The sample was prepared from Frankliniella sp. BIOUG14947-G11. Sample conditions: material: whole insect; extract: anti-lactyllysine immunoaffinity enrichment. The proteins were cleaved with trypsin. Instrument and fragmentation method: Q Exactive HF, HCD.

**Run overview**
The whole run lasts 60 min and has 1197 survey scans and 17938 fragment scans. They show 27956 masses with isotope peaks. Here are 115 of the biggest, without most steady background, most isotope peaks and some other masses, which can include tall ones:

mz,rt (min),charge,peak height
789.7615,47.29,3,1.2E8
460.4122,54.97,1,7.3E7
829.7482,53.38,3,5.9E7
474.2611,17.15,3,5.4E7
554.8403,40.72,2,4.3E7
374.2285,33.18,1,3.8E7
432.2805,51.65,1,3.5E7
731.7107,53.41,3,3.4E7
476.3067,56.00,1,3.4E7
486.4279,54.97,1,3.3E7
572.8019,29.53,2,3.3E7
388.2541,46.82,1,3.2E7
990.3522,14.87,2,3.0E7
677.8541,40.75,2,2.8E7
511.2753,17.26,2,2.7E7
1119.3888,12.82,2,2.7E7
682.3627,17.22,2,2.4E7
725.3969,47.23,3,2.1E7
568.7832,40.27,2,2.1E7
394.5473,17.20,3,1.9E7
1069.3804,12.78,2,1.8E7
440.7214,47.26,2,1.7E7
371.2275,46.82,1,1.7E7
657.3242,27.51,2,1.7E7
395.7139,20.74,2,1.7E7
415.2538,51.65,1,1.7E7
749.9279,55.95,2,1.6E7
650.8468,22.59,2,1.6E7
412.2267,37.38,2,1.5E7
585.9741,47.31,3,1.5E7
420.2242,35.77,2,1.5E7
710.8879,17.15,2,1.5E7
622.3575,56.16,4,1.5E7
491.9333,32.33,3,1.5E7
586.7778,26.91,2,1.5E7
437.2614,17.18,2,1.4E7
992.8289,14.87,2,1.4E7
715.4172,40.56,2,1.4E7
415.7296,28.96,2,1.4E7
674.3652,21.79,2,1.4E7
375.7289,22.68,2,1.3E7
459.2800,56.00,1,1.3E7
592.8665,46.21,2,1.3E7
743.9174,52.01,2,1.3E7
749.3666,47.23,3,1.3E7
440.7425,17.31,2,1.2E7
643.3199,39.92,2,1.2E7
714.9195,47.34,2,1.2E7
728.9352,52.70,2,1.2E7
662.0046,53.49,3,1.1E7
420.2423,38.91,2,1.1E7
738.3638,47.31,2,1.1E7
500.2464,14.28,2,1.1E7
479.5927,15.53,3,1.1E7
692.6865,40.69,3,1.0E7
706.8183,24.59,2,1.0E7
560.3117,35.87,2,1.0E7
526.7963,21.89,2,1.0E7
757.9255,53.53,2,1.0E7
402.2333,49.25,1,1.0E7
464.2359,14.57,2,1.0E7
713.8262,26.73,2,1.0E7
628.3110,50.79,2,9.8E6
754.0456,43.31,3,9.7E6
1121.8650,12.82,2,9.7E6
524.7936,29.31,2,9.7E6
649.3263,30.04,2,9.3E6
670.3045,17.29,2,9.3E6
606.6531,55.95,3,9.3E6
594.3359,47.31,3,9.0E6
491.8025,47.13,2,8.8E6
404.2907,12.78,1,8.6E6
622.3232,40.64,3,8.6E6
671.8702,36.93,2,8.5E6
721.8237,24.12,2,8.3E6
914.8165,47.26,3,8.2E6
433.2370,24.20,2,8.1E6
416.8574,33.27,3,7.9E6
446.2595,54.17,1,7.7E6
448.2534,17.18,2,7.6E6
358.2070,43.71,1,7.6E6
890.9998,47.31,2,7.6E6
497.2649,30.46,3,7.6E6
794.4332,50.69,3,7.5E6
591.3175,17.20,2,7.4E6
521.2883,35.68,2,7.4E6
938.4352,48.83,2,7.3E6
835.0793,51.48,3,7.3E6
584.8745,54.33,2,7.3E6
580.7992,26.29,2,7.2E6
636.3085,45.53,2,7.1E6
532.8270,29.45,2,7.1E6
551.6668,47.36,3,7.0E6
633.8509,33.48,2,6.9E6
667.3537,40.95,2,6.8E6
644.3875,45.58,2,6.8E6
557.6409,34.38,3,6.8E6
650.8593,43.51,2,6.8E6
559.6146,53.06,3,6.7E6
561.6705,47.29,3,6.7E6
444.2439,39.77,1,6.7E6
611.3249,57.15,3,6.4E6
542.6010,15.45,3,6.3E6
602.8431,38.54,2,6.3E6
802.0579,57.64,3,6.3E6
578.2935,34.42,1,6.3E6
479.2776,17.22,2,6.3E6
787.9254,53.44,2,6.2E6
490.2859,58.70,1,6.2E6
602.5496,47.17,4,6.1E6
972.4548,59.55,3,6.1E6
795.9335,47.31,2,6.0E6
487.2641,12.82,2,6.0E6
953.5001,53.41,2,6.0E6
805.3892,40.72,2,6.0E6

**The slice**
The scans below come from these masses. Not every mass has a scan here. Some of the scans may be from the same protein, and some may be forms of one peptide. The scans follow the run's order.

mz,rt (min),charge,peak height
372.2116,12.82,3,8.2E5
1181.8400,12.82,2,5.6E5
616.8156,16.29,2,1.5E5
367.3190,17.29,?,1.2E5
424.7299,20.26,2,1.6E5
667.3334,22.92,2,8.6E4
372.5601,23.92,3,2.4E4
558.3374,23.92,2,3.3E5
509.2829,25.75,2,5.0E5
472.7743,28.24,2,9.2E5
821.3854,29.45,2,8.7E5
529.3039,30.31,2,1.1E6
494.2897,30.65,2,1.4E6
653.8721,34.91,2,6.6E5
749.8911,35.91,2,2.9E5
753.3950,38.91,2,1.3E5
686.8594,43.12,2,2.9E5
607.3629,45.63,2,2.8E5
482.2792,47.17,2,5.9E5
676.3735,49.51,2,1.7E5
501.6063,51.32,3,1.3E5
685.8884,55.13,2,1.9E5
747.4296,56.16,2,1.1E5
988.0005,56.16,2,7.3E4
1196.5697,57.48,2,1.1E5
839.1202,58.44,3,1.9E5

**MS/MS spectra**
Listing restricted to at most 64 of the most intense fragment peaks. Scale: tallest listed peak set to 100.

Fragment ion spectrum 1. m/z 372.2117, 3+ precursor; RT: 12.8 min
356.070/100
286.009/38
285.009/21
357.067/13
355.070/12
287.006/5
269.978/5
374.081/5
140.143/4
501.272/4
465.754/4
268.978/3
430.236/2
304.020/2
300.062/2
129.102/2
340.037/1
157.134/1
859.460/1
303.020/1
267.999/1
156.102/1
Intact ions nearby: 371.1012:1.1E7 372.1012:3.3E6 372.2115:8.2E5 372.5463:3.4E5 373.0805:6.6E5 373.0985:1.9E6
Candidate: IAAGSK[Lactyl]RPDK, 35%; else another sequence or form, 65%
From: Trifunctional enzyme subunit alpha, mitochondrial (LOC113206808, A0A6J1SCD5, Frankliniella occidentalis), if the peptide is right
Interpreted peaks: 501.27 [y9(2+)], 465.75 [y8(2+)], 430.24 [y7(2+)], 129.10 [y1-H2O], 157.13 [a2], 859.46 [y7]

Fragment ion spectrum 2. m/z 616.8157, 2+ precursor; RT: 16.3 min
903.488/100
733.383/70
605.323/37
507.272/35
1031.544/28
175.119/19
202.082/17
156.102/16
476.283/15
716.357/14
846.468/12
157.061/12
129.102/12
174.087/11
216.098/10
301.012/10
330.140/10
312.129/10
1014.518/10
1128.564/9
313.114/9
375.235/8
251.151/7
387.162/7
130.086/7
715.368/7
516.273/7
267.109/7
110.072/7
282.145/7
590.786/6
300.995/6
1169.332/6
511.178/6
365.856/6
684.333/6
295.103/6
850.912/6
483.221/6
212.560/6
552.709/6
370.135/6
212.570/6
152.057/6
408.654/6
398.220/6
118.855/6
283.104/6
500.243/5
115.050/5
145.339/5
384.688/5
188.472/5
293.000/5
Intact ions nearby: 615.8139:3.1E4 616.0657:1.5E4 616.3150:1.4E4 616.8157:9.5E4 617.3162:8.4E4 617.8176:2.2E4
Candidate: NSQGLQETK[Lactyl]R, 90%
From: Sepiapterin reductase (LOC113208801, A0A6J1SLF5, Frankliniella occidentalis)
Interpreted peaks: 903.49 [y7], 733.38 [y5], 605.32 [y4], 507.27 [y8-H2O(2+)], 1031.54 [y8], 175.12 [y1], 202.08 [b2], 476.28 [y3], 716.36 [y5-NH3], 846.47 [y6], 174.09 [a2], 216.10 [int(SQ)], 330.14 [b3], 312.13 [b3-H2O], 1014.52 [y8-NH3], 313.11 [b3-NH3], 375.24 [y2], 387.16 [b4], 715.37 [y5-H2O], 516.27 [y8(2+)], 483.22 [b5-NH3], 370.14 [b4-NH3], 500.24 [b5]

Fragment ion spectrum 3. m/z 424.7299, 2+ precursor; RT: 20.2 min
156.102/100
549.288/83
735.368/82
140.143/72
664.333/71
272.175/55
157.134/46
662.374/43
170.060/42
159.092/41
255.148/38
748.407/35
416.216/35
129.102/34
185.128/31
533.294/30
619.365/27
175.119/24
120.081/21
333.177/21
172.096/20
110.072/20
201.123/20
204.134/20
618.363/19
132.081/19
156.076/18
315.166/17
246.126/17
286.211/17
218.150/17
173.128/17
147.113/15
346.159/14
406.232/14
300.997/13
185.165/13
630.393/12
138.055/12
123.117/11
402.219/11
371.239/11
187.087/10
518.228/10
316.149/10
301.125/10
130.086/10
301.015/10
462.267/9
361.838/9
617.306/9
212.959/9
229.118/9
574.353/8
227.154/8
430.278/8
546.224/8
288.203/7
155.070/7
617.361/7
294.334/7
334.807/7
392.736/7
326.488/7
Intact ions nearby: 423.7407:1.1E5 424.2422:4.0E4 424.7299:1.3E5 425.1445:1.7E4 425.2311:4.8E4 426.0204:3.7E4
Candidate: IAMK[Lactyl]DAK, 90%
From: Trifunctional enzyme subunit alpha, mitochondrial (LOC113206808, A0A6J1SCD5, Frankliniella occidentalis)
Interpreted peaks: 735.37 [y6], 664.33 [y5], 157.13 [a2], 416.22 [precursor-NH3(2+)], 129.10 [y1-H2O], 185.13 [b2], 533.29 [y4], 333.18 [y3], 201.12 [y2-NH3], 315.17 [y3-H2O], 218.15 [y2], 147.11 [y1], 518.23 [int(AMK[Lactyl]D)], 316.15 [y3-NH3], 130.09 [y1-NH3]

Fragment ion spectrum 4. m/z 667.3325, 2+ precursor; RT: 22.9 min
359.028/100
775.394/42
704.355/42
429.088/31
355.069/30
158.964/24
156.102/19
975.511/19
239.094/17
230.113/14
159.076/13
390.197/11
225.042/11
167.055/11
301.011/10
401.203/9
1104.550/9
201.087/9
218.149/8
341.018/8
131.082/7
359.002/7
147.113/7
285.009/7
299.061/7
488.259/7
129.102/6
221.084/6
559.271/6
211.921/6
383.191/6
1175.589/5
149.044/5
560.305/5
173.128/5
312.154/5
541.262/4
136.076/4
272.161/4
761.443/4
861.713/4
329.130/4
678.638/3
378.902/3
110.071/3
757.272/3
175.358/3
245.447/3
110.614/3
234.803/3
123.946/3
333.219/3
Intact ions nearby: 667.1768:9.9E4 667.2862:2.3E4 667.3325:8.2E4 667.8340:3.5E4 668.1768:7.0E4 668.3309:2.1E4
Candidate: SAAEK[Lactyl]AGSAVGDAK, 90%
From: Protein DR_1172 (LOC113208825, A0A9C6XBT0, Frankliniella occidentalis)
Interpreted peaks: 775.39 [y9], 704.36 [y8], 975.51 [y10], 230.11 [b3], 159.08 [b2], 390.20 [y4], 401.20 [int(AEK[Lactyl])], 1104.55 [y11], 218.15 [y2], 131.08 [a2], 147.11 [y1], 488.26 [y10(2+)], 129.10 [y1-H2O], 559.27 [b5], 383.19 [int(AEK[Lactyl]-H2O)], 1175.59 [y12], 560.31 [y6], 541.26 [b5-H2O]

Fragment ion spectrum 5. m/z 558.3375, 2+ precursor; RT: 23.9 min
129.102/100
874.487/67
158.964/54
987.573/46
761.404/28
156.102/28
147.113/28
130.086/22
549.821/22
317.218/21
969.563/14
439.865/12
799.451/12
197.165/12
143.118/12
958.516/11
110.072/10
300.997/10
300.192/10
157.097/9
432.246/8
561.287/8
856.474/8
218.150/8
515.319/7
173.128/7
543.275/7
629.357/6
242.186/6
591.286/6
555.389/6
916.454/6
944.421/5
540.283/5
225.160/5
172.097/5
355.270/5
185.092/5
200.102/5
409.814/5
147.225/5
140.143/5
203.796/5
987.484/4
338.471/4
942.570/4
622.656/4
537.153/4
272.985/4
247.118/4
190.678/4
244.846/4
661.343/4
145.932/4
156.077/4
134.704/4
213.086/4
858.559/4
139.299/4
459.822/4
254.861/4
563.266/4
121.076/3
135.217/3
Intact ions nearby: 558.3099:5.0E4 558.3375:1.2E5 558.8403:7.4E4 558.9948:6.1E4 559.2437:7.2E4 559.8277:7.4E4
Candidate: KLIK[Lactyl]EDGLK, 90%
From: Methionine aminopeptidase 2 (LOC113209021, A0A6J1SMY8, Frankliniella occidentalis)
Interpreted peaks: 129.10 [y1-H2O], 874.49 [y7], 987.57 [y8], 761.40 [y6], 147.11 [y1], 130.09 [y1-NH3], 549.82 [precursor-NH3(2+)], 317.22 [y3], 969.56 [b8], 799.45 [b6], 300.19 [y3-NH3], 432.25 [y4], 561.29 [y5], 856.47 [b7], 543.28 [y5-H2O], 242.19 [b2], 555.39 [b4], 225.16 [b2-NH3], 355.27 [b3]

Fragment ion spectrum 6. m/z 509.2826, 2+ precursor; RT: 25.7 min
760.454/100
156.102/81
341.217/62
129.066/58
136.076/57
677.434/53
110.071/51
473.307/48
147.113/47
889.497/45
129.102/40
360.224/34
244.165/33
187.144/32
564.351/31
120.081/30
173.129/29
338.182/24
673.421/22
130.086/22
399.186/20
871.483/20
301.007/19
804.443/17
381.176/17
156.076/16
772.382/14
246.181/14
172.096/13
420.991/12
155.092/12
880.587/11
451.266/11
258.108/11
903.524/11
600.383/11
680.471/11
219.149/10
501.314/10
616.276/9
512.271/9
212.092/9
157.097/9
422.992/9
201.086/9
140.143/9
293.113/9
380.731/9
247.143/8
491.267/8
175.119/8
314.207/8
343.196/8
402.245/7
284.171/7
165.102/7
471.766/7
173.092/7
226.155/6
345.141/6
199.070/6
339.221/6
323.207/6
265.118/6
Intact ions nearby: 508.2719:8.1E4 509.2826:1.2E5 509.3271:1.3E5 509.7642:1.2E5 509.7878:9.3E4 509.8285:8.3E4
Candidate: GAESK[Lactyl]LNVK, 90%
From: Apolipoprotein D-like (LOC113209074, A0A6J1SUP1, Frankliniella occidentalis)
Interpreted peaks: 760.45 [y6], 129.07 [b2], 473.31 [y4], 147.11 [y1], 889.50 [y7], 129.10 [y1-H2O], 360.22 [y3], 673.42 [y5], 130.09 [y1-NH3], 871.48 [y7-H2O], 772.38 [b7], 246.18 [y2], 258.11 [b3], 380.73 [y6(2+)], 343.20 [y3-NH3], 471.77 [y8-H2O(2+)], 345.14 [b4]

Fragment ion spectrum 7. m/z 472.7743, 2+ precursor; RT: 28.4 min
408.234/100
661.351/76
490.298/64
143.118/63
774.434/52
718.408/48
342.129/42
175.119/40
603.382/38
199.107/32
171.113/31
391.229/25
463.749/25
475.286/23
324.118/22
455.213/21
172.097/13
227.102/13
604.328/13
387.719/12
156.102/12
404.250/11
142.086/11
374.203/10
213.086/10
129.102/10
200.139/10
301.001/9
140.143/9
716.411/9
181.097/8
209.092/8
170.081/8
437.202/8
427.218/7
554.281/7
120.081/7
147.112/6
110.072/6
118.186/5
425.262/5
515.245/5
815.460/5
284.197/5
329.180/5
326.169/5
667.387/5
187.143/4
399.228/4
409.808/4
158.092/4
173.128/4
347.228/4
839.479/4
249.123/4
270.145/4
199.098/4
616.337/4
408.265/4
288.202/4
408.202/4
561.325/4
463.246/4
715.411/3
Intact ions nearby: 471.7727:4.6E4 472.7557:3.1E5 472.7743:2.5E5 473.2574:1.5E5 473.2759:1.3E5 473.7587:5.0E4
Candidate: GILGEAGK[Lactyl]K, 90%
From: Pyruvate kinase (LOC113205339, A0A6J1S674, Frankliniella occidentalis)
Interpreted peaks: 661.35 [y6], 143.12 [a2], 774.43 [y7], 171.11 [b2], 475.29 [y4], 604.33 [y5], 387.72 [y7(2+)], 404.25 [y3], 129.10 [y1-H2O], 147.11 [y1], 284.20 [b3], 329.18 [int(AGK[Lactyl])], 347.23 [y2]

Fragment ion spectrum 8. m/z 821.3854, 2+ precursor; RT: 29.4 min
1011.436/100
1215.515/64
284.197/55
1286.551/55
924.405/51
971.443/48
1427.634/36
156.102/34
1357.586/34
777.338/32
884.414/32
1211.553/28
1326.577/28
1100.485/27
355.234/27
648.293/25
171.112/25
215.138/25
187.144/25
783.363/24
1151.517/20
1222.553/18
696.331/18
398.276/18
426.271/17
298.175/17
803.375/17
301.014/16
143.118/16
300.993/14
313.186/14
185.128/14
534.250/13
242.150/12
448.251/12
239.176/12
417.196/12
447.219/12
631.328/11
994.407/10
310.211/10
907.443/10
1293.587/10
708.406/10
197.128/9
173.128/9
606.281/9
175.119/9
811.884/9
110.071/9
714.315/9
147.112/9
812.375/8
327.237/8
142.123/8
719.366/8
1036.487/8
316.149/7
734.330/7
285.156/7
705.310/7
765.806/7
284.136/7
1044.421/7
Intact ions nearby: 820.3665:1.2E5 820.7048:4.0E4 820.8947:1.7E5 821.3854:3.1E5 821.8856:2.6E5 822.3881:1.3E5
Candidate: LTTDK[Lactyl]SFENSGNEK, 90%
From: Pyruvate kinase (LOC113205339, A0A6J1S674, Frankliniella occidentalis)
Interpreted peaks: 1011.44 [y9], 924.41 [y8], 1427.63 [y12], 777.34 [y7], 1211.55 [y10], 1326.58 [y11], 648.29 [y6], 215.14 [b2], 187.14 [a2], 298.18 [b3-H2O], 534.25 [y5], 417.20 [int(TDK[Lactyl])], 447.22 [y4], 631.33 [b5], 994.41 [y9-NH3], 197.13 [b2-H2O], 606.28 [y10(2+)], 714.32 [y12(2+)], 147.11 [y1], 812.38 [precursor-H2O(2+)], 705.31 [y12-H2O(2+)]

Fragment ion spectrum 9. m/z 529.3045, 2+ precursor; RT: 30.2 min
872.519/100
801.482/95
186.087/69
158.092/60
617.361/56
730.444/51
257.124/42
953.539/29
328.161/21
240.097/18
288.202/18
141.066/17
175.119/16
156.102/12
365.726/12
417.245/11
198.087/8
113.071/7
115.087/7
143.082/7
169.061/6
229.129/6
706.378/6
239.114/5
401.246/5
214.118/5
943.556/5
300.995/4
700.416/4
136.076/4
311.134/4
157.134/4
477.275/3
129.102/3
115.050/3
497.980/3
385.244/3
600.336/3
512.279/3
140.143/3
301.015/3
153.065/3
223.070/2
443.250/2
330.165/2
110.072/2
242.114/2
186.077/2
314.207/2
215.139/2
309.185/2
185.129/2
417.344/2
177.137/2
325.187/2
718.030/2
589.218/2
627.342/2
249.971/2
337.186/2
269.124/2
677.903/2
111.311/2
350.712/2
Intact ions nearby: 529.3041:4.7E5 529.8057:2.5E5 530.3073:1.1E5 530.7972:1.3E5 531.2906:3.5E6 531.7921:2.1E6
Candidate: NAAAIK[Lactyl]EIR, 90%
From: Pyruvate kinase (LOC113205339, A0A6J1S674, Frankliniella occidentalis)
Interpreted peaks: 872.52 [y7], 801.48 [y6], 186.09 [b2], 158.09 [a2], 617.36 [y4], 730.44 [y5], 257.12 [b3], 328.16 [b4], 240.10 [b3-NH3], 288.20 [y2], 175.12 [y1], 365.73 [y5(2+)], 417.25 [y3], 115.09 [int(AA-CO)], 143.08 [int(AA)], 169.06 [b2-NH3], 229.13 [a3], 239.11 [b3-H2O], 401.25 [y6(2+)], 214.12 [int(AAA)], 943.56 [y8], 311.13 [b4-NH3], 157.13 [int(AI-CO)], 385.24 [int(AIK[Lactyl])], 600.34 [y4-NH3], 443.25 [int(IK[Lactyl]E)], 330.17 [int(K[Lactyl]E)], 314.21 [int(IK[Lactyl])], 309.19 [y4(2+)], 185.13 [int(AI)]

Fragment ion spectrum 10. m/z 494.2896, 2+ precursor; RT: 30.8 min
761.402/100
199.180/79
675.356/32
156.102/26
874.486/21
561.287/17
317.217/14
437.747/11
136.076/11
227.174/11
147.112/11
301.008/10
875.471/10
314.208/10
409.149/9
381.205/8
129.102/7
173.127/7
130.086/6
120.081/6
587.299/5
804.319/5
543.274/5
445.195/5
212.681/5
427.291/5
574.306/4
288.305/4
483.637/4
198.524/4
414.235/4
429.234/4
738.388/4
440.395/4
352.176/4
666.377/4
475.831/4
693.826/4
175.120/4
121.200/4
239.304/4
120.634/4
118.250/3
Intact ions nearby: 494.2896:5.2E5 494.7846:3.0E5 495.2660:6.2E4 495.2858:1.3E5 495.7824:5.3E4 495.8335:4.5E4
Compared with scan 5, the neutral mass is about 128.10 Da lighter. The peaks in common include that scan's y1, y3, y5, y6 and y7. Moved by the same mass: that scan's b3 to 227.17 (b2 here), b4 to 427.29 (b3 here).
Candidate: LIK[Lactyl]EDGLK, 90%
From: Methionine aminopeptidase 2 (LOC113209021, A0A6J1SMY8, Frankliniella occidentalis)
Interpreted peaks: 761.40 [y6], 199.18 [a2], 874.49 [y7], 561.29 [y5], 317.22 [y3], 437.75 [y7(2+)], 227.17 [b2], 147.11 [y1], 314.21 [int(IK[Lactyl])], 381.21 [y6(2+)], 129.10 [y1-H2O], 130.09 [y1-NH3], 543.27 [y5-H2O], 445.20 [int(K[Lactyl]ED)], 427.29 [b3], 414.24 [y4-H2O], 429.23 [y7-NH3(2+)]

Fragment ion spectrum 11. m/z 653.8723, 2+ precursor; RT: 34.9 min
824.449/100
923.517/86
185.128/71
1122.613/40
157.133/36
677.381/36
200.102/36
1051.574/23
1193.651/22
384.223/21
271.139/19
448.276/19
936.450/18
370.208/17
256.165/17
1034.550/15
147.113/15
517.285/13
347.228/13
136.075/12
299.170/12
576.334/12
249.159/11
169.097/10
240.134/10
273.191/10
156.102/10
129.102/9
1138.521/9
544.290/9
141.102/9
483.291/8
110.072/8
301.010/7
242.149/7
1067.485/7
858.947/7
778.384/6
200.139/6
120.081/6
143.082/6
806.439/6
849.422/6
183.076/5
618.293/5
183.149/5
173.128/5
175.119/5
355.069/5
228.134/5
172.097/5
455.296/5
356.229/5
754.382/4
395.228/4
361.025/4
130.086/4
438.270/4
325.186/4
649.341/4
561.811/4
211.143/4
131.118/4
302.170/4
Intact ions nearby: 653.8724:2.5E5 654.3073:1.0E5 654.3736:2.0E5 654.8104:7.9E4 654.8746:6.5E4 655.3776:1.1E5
Candidate: IAAQVFTQTK[Lactyl]K, 90%
From: 40S ribosomal protein S19 (LOC113210823, A0A6J1T282, Frankliniella occidentalis)
Interpreted peaks: 824.45 [y6], 923.52 [y7], 185.13 [b2], 1122.61 [y9], 157.13 [a2], 677.38 [y5], 200.10 [int(AQ)], 1051.57 [y8], 1193.65 [y10], 384.22 [b4], 271.14 [int(AAQ)], 448.28 [y3], 370.21 [int(AAQV)], 256.17 [b3], 1034.55 [y8-NH3], 147.11 [y1], 517.29 [y8-H2O(2+)], 347.23 [y2], 299.17 [int(AQV)], 576.33 [y4], 129.10 [y1-H2O], 483.29 [b5], 200.14 [int(QV-CO)], 120.08 [imm F], 143.08 [int(AA)], 806.44 [y6-H2O], 228.13 [int(QV)], 455.30 [a5], 356.23 [a4], 130.09 [y1-NH3], 561.81 [y9(2+)], 302.17 [int(TK[Lactyl])]

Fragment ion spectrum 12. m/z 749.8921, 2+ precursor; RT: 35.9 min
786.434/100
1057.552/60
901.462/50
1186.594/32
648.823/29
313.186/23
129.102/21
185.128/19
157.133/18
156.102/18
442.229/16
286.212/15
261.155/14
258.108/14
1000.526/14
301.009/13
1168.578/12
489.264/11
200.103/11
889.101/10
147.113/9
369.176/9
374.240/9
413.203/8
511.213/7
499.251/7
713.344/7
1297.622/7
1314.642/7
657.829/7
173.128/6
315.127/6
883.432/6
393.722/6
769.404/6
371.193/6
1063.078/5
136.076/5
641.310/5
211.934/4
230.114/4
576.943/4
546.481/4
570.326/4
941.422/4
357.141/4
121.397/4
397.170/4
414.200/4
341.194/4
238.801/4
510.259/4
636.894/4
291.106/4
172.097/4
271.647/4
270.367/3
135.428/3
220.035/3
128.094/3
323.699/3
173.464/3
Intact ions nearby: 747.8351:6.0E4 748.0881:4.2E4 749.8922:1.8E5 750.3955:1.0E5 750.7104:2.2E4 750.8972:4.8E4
Candidate: LAQEGVDPK[Lactyl]DLNK, 90%
From: Trifunctional enzyme subunit alpha, mitochondrial (LOC113206808, A0A6J1SCD5, Frankliniella occidentalis)
Interpreted peaks: 786.43 [y6], 1057.55 [y9], 901.46 [y7], 1186.59 [y10], 648.82 [y11-H2O(2+)], 313.19 [b3], 129.10 [y1-H2O], 185.13 [b2], 157.13 [a2], 442.23 [b4], 261.16 [y2], 258.11 [int(QE)], 1000.53 [y8], 1168.58 [y10-H2O], 489.26 [y4], 200.10 [int(AQ)], 147.11 [y1], 369.18 [int(GVDP)], 374.24 [y3], 413.20 [int(DPK[Lactyl])], 499.25 [b5], 713.34 [b7], 1297.62 [y11-NH3], 1314.64 [y11], 657.83 [y11(2+)], 315.13 [int(QEG)], 393.72 [y6(2+)], 769.40 [y6-NH3], 230.11 [int(QE-CO)], 414.20 [int(QEGV)]

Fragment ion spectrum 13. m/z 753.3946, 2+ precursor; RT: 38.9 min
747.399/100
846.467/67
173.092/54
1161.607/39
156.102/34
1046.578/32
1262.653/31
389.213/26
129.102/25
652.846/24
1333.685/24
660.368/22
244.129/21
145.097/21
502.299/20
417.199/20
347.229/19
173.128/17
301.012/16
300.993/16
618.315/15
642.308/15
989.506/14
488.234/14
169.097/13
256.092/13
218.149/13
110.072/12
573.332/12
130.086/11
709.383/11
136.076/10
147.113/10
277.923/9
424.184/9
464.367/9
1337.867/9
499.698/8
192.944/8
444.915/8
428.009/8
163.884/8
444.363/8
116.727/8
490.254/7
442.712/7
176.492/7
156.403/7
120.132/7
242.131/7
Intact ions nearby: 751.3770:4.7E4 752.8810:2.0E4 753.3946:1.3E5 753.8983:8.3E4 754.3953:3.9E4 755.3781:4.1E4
Candidate: TAATDK[Lactyl]VSSAIGNAK, 90%
From: Protein DR_1172 (LOC113208825, A0A9C6XBT0, Frankliniella occidentalis)
Interpreted peaks: 747.40 [y8], 846.47 [y9], 173.09 [b2], 1161.61 [y11], 1046.58 [y10], 1262.65 [y12], 389.21 [y4], 129.10 [y1-H2O], 1333.69 [y13], 660.37 [y7], 244.13 [b3], 145.10 [a2], 502.30 [y5], 417.20 [int(TDK[Lactyl])], 642.31 [b6-H2O], 488.23 [int(ATDK[Lactyl])], 218.15 [y2], 573.33 [y6], 130.09 [y1-NH3], 147.11 [y1]

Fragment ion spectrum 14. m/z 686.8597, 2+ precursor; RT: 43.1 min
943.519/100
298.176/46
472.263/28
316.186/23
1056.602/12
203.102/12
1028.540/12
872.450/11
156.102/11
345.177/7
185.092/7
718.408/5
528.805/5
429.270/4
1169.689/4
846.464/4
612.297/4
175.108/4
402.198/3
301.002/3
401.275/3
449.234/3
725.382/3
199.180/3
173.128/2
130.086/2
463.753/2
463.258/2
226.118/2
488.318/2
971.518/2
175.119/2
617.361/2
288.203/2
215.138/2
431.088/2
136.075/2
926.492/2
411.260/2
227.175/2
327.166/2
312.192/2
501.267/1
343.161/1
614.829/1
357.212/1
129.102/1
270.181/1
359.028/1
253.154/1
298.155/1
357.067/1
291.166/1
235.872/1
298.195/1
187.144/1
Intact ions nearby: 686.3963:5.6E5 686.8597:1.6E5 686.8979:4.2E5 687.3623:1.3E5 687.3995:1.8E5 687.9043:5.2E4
Candidate: SGK[Lactyl]GVFLYSAGSK, 40%; else another sequence or form, 60%
From: Trifunctional enzyme subunit alpha, mitochondrial (LOC113206808, A0A6J1SCD5, Frankliniella occidentalis), if the peptide is right
Interpreted peaks: 1028.54 [y10], 872.45 [y8], 345.18 [b3], 612.30 [y6], 402.20 [b4], 449.23 [y5], 725.38 [y7], 130.09 [y1-NH3], 971.52 [y9], 136.08 [imm Y], 327.17 [b3-H2O], 501.27 [b5], 614.83 [y11(2+)], 129.10 [y1-H2O], 291.17 [y3]

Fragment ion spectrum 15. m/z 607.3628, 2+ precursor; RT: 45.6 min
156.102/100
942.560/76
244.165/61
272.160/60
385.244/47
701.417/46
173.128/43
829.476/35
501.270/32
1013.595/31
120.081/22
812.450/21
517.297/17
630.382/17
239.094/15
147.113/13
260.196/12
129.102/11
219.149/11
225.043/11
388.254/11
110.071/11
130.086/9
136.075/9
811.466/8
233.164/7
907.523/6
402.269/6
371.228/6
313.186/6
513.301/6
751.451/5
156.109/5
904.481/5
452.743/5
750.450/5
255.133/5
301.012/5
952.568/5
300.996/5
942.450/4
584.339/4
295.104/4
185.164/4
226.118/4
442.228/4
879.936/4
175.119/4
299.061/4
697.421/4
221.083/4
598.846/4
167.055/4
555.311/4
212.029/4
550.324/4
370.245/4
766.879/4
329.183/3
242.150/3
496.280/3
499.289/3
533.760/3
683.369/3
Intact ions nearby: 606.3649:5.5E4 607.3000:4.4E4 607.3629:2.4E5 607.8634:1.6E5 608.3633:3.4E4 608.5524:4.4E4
Candidate: K[Lactyl]ALQALEQLK, 90%
From: 40S ribosomal protein S19 (LOC113210823, A0A6J1T282, Frankliniella occidentalis)
Interpreted peaks: 942.56 [y8], 244.17 [a2], 272.16 [b2], 385.24 [b3], 701.42 [y6], 173.13 [a1], 829.48 [y7], 1013.60 [y9], 812.45 [y7-NH3], 517.30 [y4], 630.38 [y5], 147.11 [y1], 260.20 [y2], 129.10 [y1-H2O], 388.25 [y3], 130.09 [y1-NH3], 811.47 [y7-H2O], 371.23 [y3-NH3], 313.19 [int(ALQ)], 513.30 [b4], 255.13 [b2-NH3], 584.34 [b5], 442.23 [int(QALE)], 697.42 [b6], 598.85 [precursor-NH3(2+)], 370.25 [y3-H2O], 242.15 [int(LQ)], 496.28 [b4-NH3], 499.29 [y4-H2O]

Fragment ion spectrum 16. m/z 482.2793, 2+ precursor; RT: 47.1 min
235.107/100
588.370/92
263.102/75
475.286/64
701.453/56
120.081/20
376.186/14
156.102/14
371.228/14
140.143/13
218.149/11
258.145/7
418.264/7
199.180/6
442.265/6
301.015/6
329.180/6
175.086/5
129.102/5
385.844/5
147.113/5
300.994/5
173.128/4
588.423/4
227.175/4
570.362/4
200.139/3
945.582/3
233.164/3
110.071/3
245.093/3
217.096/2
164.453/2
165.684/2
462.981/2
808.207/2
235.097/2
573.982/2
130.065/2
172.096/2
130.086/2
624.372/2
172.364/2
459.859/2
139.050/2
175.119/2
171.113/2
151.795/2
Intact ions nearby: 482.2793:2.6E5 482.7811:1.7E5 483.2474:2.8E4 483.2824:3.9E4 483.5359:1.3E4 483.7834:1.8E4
Candidate: DFILGK[Lactyl]AK, 90%
From: Trifunctional enzyme subunit alpha, mitochondrial (LOC113206808, A0A6J1SCD5, Frankliniella occidentalis)
Interpreted peaks: 235.11 [a2], 588.37 [y5], 263.10 [b2], 475.29 [y4], 701.45 [y6], 120.08 [imm F], 376.19 [b3], 371.23 [int(LGK[Lactyl])], 218.15 [y2], 258.15 [int(GK[Lactyl])], 418.26 [y3], 199.18 [int(IL-CO)], 442.27 [int(LGK[Lactyl]A)], 329.18 [int(GK[Lactyl]A)], 129.10 [y1-H2O], 147.11 [y1], 227.18 [int(IL)], 200.14 [y2-H2O], 245.09 [b2-H2O], 130.09 [y1-NH3], 171.11 [int(LG)]

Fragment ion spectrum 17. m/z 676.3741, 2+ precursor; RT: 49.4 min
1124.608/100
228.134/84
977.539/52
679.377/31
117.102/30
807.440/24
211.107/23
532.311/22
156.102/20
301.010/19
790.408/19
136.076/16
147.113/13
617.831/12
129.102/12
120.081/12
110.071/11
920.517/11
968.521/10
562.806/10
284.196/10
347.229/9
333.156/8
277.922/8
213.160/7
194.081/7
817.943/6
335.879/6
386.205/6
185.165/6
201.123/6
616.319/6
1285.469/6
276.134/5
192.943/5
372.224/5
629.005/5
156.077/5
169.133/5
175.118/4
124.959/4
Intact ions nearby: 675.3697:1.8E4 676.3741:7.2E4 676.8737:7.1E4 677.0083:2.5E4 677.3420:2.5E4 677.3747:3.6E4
Candidate: VQFGIQFGQK[Lactyl]K, 90%
From: Pyruvate kinase (LOC113205339, A0A6J1S674, Frankliniella occidentalis)
Interpreted peaks: 1124.61 [y9], 228.13 [b2], 977.54 [y8], 679.38 [y5], 807.44 [y6], 211.11 [b2-NH3], 532.31 [y4], 790.41 [y6-NH3], 147.11 [y1], 129.10 [y1-H2O], 120.08 [imm F], 920.52 [y7], 562.81 [y9(2+)], 347.23 [y2], 333.16 [int(QFG)], 386.21 [int(GQK[Lactyl])], 276.13 [int(QF)]

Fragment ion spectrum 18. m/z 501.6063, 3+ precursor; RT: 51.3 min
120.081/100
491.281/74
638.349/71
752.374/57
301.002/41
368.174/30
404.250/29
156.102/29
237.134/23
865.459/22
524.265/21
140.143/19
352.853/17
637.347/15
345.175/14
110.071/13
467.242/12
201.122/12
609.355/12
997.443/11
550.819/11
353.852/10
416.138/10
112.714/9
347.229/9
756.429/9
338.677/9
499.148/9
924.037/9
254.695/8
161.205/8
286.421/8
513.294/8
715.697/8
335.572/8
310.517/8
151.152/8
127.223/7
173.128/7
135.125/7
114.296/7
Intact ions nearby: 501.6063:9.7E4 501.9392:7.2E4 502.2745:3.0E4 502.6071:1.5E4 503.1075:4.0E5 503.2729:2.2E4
Candidate: VHMVGIDIFSGK[Lactyl]K, 50%; else VHMVGIDIFSGKK[Lactyl], 40%
The peaks do not settle the modification site.
From: Eukaryotic translation initiation factor 5A (LOC113205282, A0A6J1SBK3, Frankliniella occidentalis)
Interpreted peaks for the first candidate: 120.08 [imm F], 491.28 [y4], 638.35 [y5], 752.37 [b7], 368.17 [b3], 404.25 [y3], 237.13 [b2], 865.46 [b8], 524.27 [b5], 637.35 [b6], 345.18 [int(SGK[Lactyl])], 110.07 [imm H], 467.24 [b4], 609.36 [a6], 347.23 [y2]

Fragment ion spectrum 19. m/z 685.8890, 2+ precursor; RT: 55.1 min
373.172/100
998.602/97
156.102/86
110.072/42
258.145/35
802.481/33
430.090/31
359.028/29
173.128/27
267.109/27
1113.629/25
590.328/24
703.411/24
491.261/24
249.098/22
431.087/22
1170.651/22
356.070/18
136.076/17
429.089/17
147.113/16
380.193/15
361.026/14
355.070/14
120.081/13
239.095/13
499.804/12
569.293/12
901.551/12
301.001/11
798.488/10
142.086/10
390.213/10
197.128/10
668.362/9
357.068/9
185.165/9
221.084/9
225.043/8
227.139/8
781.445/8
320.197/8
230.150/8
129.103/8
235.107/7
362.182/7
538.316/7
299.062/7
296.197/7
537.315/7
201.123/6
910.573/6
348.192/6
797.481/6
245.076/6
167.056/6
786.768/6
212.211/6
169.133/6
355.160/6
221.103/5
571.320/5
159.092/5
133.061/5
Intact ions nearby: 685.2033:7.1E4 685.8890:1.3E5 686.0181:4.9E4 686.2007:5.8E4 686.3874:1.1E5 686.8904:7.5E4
Candidate: K[Lactyl]GDPVVIVTGWK, 90%
From: Pyruvate kinase (LOC113205339, A0A6J1S674, Frankliniella occidentalis)
Interpreted peaks: 373.17 [b3], 998.60 [y9], 258.15 [b2], 802.48 [y7], 173.13 [a1], 1113.63 [y10], 590.33 [y5], 703.41 [y6], 491.26 [y4], 1170.65 [y11], 147.11 [y1], 499.80 [y9(2+)], 569.29 [b5], 901.55 [y8], 390.21 [y3], 197.13 [int(PV)], 668.36 [b6], 781.45 [b7], 230.15 [a2], 129.10 [y1-H2O], 296.20 [int(PVV)], 201.12 [int(VT)], 169.13 [int(PV-CO)], 355.16 [b3-H2O], 159.09 [imm W]

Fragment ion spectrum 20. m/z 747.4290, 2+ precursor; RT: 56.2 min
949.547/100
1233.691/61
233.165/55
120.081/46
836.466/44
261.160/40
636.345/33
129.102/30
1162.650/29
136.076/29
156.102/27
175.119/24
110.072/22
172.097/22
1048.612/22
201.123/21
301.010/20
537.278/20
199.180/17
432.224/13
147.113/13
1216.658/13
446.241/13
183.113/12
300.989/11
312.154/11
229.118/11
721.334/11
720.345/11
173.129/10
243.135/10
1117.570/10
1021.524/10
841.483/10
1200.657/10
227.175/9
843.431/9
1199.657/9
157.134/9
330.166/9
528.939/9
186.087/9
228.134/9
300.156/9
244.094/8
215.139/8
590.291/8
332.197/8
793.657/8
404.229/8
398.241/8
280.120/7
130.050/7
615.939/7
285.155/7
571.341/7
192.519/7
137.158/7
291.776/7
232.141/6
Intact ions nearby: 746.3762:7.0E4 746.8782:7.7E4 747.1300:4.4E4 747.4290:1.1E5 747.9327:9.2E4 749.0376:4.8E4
Candidate: IFANVLK[Lactyl]VQYAR, 90%
From: Trifunctional enzyme subunit alpha, mitochondrial (LOC113206808, A0A6J1SCD5, Frankliniella occidentalis)
Interpreted peaks: 949.55 [y7], 1233.69 [y10], 233.17 [a2], 120.08 [imm F], 836.47 [y6], 261.16 [b2], 636.35 [y5], 1162.65 [y9], 136.08 [imm Y], 175.12 [y1], 1048.61 [y8], 537.28 [y4], 432.22 [int(FANV)], 1216.66 [y10-NH3], 446.24 [b4], 841.48 [b7-NH3], 186.09 [int(AN)], 228.13 [int(VQ)], 332.20 [b3], 398.24 [int(ANVL)], 285.16 [int(ANV)]

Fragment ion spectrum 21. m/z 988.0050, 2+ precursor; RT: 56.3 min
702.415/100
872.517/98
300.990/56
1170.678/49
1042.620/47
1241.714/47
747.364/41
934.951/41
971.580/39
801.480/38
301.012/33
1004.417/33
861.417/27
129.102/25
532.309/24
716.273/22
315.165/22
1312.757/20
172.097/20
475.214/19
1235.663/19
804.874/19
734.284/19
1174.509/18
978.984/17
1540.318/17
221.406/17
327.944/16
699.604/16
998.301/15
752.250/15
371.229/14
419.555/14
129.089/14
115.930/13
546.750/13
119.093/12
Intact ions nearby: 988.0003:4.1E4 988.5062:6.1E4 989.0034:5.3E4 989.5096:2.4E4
Candidate: DTSEETAAQAVAVGLK[Lactyl]QGK, 90%
From: Trifunctional enzyme subunit alpha, mitochondrial (LOC113206808, A0A6J1SCD5, Frankliniella occidentalis)
Interpreted peaks: 702.42 [y6], 872.52 [y8], 1170.68 [y11], 1042.62 [y10], 1241.71 [y12], 971.58 [y9], 801.48 [y7], 1004.42 [b10], 129.10 [y1-H2O], 532.31 [y4], 716.27 [b7-H2O], 315.17 [y3-NH3], 1312.76 [y13], 734.28 [b7], 1174.51 [b12], 978.98 [precursor-H2O(2+)], 371.23 [int(GLK[Lactyl])]

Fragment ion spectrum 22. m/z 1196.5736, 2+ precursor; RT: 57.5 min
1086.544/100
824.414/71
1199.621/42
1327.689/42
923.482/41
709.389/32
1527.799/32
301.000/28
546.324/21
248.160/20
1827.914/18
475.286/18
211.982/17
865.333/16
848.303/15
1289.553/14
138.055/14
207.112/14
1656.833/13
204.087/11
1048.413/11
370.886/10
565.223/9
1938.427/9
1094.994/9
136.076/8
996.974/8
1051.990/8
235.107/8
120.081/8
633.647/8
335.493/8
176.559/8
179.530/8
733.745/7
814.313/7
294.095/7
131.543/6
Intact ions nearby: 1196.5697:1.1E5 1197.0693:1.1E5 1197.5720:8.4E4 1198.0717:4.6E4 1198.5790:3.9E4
Candidate: SFENSGNEK[Lactyl]QIYVDYANITK, 90%
From: Pyruvate kinase (LOC113205339, A0A6J1S674, Frankliniella occidentalis)
Interpreted peaks: 1086.54 [y9], 824.41 [y7], 1199.62 [y10], 1327.69 [y11], 923.48 [y8], 709.39 [y6], 1527.80 [y12], 546.32 [y5], 248.16 [y2], 1827.91 [y15], 475.29 [y4], 865.33 [b8], 848.30 [b8-NH3], 1289.55 [b11-NH3], 207.11 [a2], 1656.83 [y13], 1048.41 [b9-NH3], 565.22 [b5], 136.08 [imm Y], 235.11 [b2], 120.08 [imm F]

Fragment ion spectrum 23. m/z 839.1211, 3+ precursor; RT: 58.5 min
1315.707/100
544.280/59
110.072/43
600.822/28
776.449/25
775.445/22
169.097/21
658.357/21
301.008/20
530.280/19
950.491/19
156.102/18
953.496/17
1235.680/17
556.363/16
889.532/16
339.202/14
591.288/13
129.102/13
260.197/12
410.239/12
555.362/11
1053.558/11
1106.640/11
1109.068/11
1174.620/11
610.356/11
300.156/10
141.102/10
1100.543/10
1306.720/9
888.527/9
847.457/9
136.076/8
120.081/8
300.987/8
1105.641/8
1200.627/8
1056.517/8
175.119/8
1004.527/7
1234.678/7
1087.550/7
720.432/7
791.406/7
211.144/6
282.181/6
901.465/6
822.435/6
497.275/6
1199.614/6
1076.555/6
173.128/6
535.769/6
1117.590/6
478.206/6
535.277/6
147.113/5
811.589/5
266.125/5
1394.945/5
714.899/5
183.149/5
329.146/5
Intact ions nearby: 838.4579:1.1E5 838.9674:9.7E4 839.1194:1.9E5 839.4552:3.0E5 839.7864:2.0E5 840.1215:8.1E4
Candidate: APLQSLPDQHIPTLNK[Lactyl]DLSDLK, 35%; else another sequence or form, 65%
From: N-acetylneuraminate lyase (LOC113213536, A0A6J1T4B7, Frankliniella occidentalis), if the peptide is right
Interpreted peaks: 1315.71 [y11], 544.28 [b10(2+)], 110.07 [imm H], 600.82 [b11(2+)], 169.10 [b2], 658.36 [y11(2+)], 950.49 [b9], 953.50 [y16(2+)], 339.20 [int(PLQ)], 591.29 [int(PDQHI)], 129.10 [y1-H2O], 260.20 [y2], 410.24 [b4], 1053.56 [y18(2+)], 1109.07 [y19-NH3(2+)], 610.36 [b6], 141.10 [a2], 847.46 [y14(2+)], 1200.63 [b11], 1004.53 [y8], 1087.55 [b10], 211.14 [int(PL)], 282.18 [b3], 822.44 [b8], 497.28 [b5], 535.77 [b10-NH3(2+)], 478.21 [int(PDQH)], 535.28 [b10-H2O(2+)], 147.11 [y1], 266.13 [int(QH)], 714.90 [y12(2+)], 183.15 [int(PL-CO)]

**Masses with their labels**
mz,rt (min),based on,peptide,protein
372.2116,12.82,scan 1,IAAGSK[Lactyl]RPDK (only a guess),"Trifunctional enzyme subunit alpha, mitochondrial (A0A6J1SCD5), if the peptide is right"
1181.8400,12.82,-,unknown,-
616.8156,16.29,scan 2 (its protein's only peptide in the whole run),NSQGLQETK[Lactyl]R,Sepiapterin reductase (A0A6J1SLF5) (rests on one peptide)
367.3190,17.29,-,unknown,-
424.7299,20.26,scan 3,IAMK[Lactyl]DAK,"Trifunctional enzyme subunit alpha, mitochondrial (A0A6J1SCD5)"
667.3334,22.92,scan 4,SAAEK[Lactyl]AGSAVGDAK,Protein DR_1172 (A0A9C6XBT0)
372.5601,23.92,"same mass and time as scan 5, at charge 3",KLIK[Lactyl]EDGLK,Methionine aminopeptidase 2 (A0A6J1SMY8)
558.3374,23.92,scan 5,KLIK[Lactyl]EDGLK,Methionine aminopeptidase 2 (A0A6J1SMY8)
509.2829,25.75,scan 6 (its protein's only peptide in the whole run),GAESK[Lactyl]LNVK,Apolipoprotein D-like (A0A6J1SUP1) (rests on one peptide)
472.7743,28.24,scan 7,GILGEAGK[Lactyl]K,Pyruvate kinase (A0A6J1S674)
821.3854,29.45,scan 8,LTTDK[Lactyl]SFENSGNEK,Pyruvate kinase (A0A6J1S674)
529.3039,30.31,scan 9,NAAAIK[Lactyl]EIR,Pyruvate kinase (A0A6J1S674)
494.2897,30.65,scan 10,LIK[Lactyl]EDGLK,Methionine aminopeptidase 2 (A0A6J1SMY8)
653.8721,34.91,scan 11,IAAQVFTQTK[Lactyl]K,40S ribosomal protein S19 (A0A6J1T282)
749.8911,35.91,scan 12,LAQEGVDPK[Lactyl]DLNK,"Trifunctional enzyme subunit alpha, mitochondrial (A0A6J1SCD5)"
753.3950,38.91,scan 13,TAATDK[Lactyl]VSSAIGNAK,Protein DR_1172 (A0A9C6XBT0)
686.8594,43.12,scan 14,SGK[Lactyl]GVFLYSAGSK (only a guess),"Trifunctional enzyme subunit alpha, mitochondrial (A0A6J1SCD5), if the peptide is right"
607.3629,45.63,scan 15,K[Lactyl]ALQALEQLK,40S ribosomal protein S19 (A0A6J1T282)
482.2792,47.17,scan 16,DFILGK[Lactyl]AK,"Trifunctional enzyme subunit alpha, mitochondrial (A0A6J1SCD5)"
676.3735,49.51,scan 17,VQFGIQFGQK[Lactyl]K,Pyruvate kinase (A0A6J1S674)
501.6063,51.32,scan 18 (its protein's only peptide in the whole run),VHMVGIDIFSGK[Lactyl]K (site uncertain),Eukaryotic translation initiation factor 5A (A0A6J1SBK3) (rests on one peptide)
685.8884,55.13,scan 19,K[Lactyl]GDPVVIVTGWK,Pyruvate kinase (A0A6J1S674)
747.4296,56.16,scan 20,IFANVLK[Lactyl]VQYAR,"Trifunctional enzyme subunit alpha, mitochondrial (A0A6J1SCD5)"
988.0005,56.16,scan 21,DTSEETAAQAVAVGLK[Lactyl]QGK,"Trifunctional enzyme subunit alpha, mitochondrial (A0A6J1SCD5)"
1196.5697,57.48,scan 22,SFENSGNEK[Lactyl]QIYVDYANITK,Pyruvate kinase (A0A6J1S674)
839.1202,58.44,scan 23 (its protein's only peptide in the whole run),APLQSLPDQHIPTLNK[Lactyl]DLSDLK (only a guess),"N-acetylneuraminate lyase (A0A6J1T4B7), if the peptide is right (rests on one peptide)"

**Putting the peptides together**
- Scans 3, 12, 16, 20 and 21: 5 peptides of Trifunctional enzyme subunit alpha, mitochondrial (LOC113206808, A0A6J1SCD5, Frankliniella occidentalis). These scans cover residues 157-163, 260-279, 508-526 and 553-565 of its 760 residues. Scans 1 and 14 may belong here too.
- Scans 4 and 13: 2 peptides of Protein DR_1172 (LOC113208825, A0A9C6XBT0, Frankliniella occidentalis). These scans cover residues 145-158 and 188-202 of its 465 residues.
- Scans 5 and 10: 2 peptides of Methionine aminopeptidase 2 (LOC113209021, A0A6J1SMY8, Frankliniella occidentalis). These scans cover residues 195-203 of its 467 residues.
- Scans 7, 8, 9, 17, 19 and 22: 6 peptides of Pyruvate kinase (LOC113205339, A0A6J1S674, Frankliniella occidentalis). These scans cover residues 184-208, 289-306, 532-542 and 547-558 of its 573 residues.
- Scans 11 and 15: 2 peptides of 40S ribosomal protein S19 (LOC113210823, A0A6J1T282, Frankliniella occidentalis). These scans cover residues 102-111 and 133-143 of its 167 residues.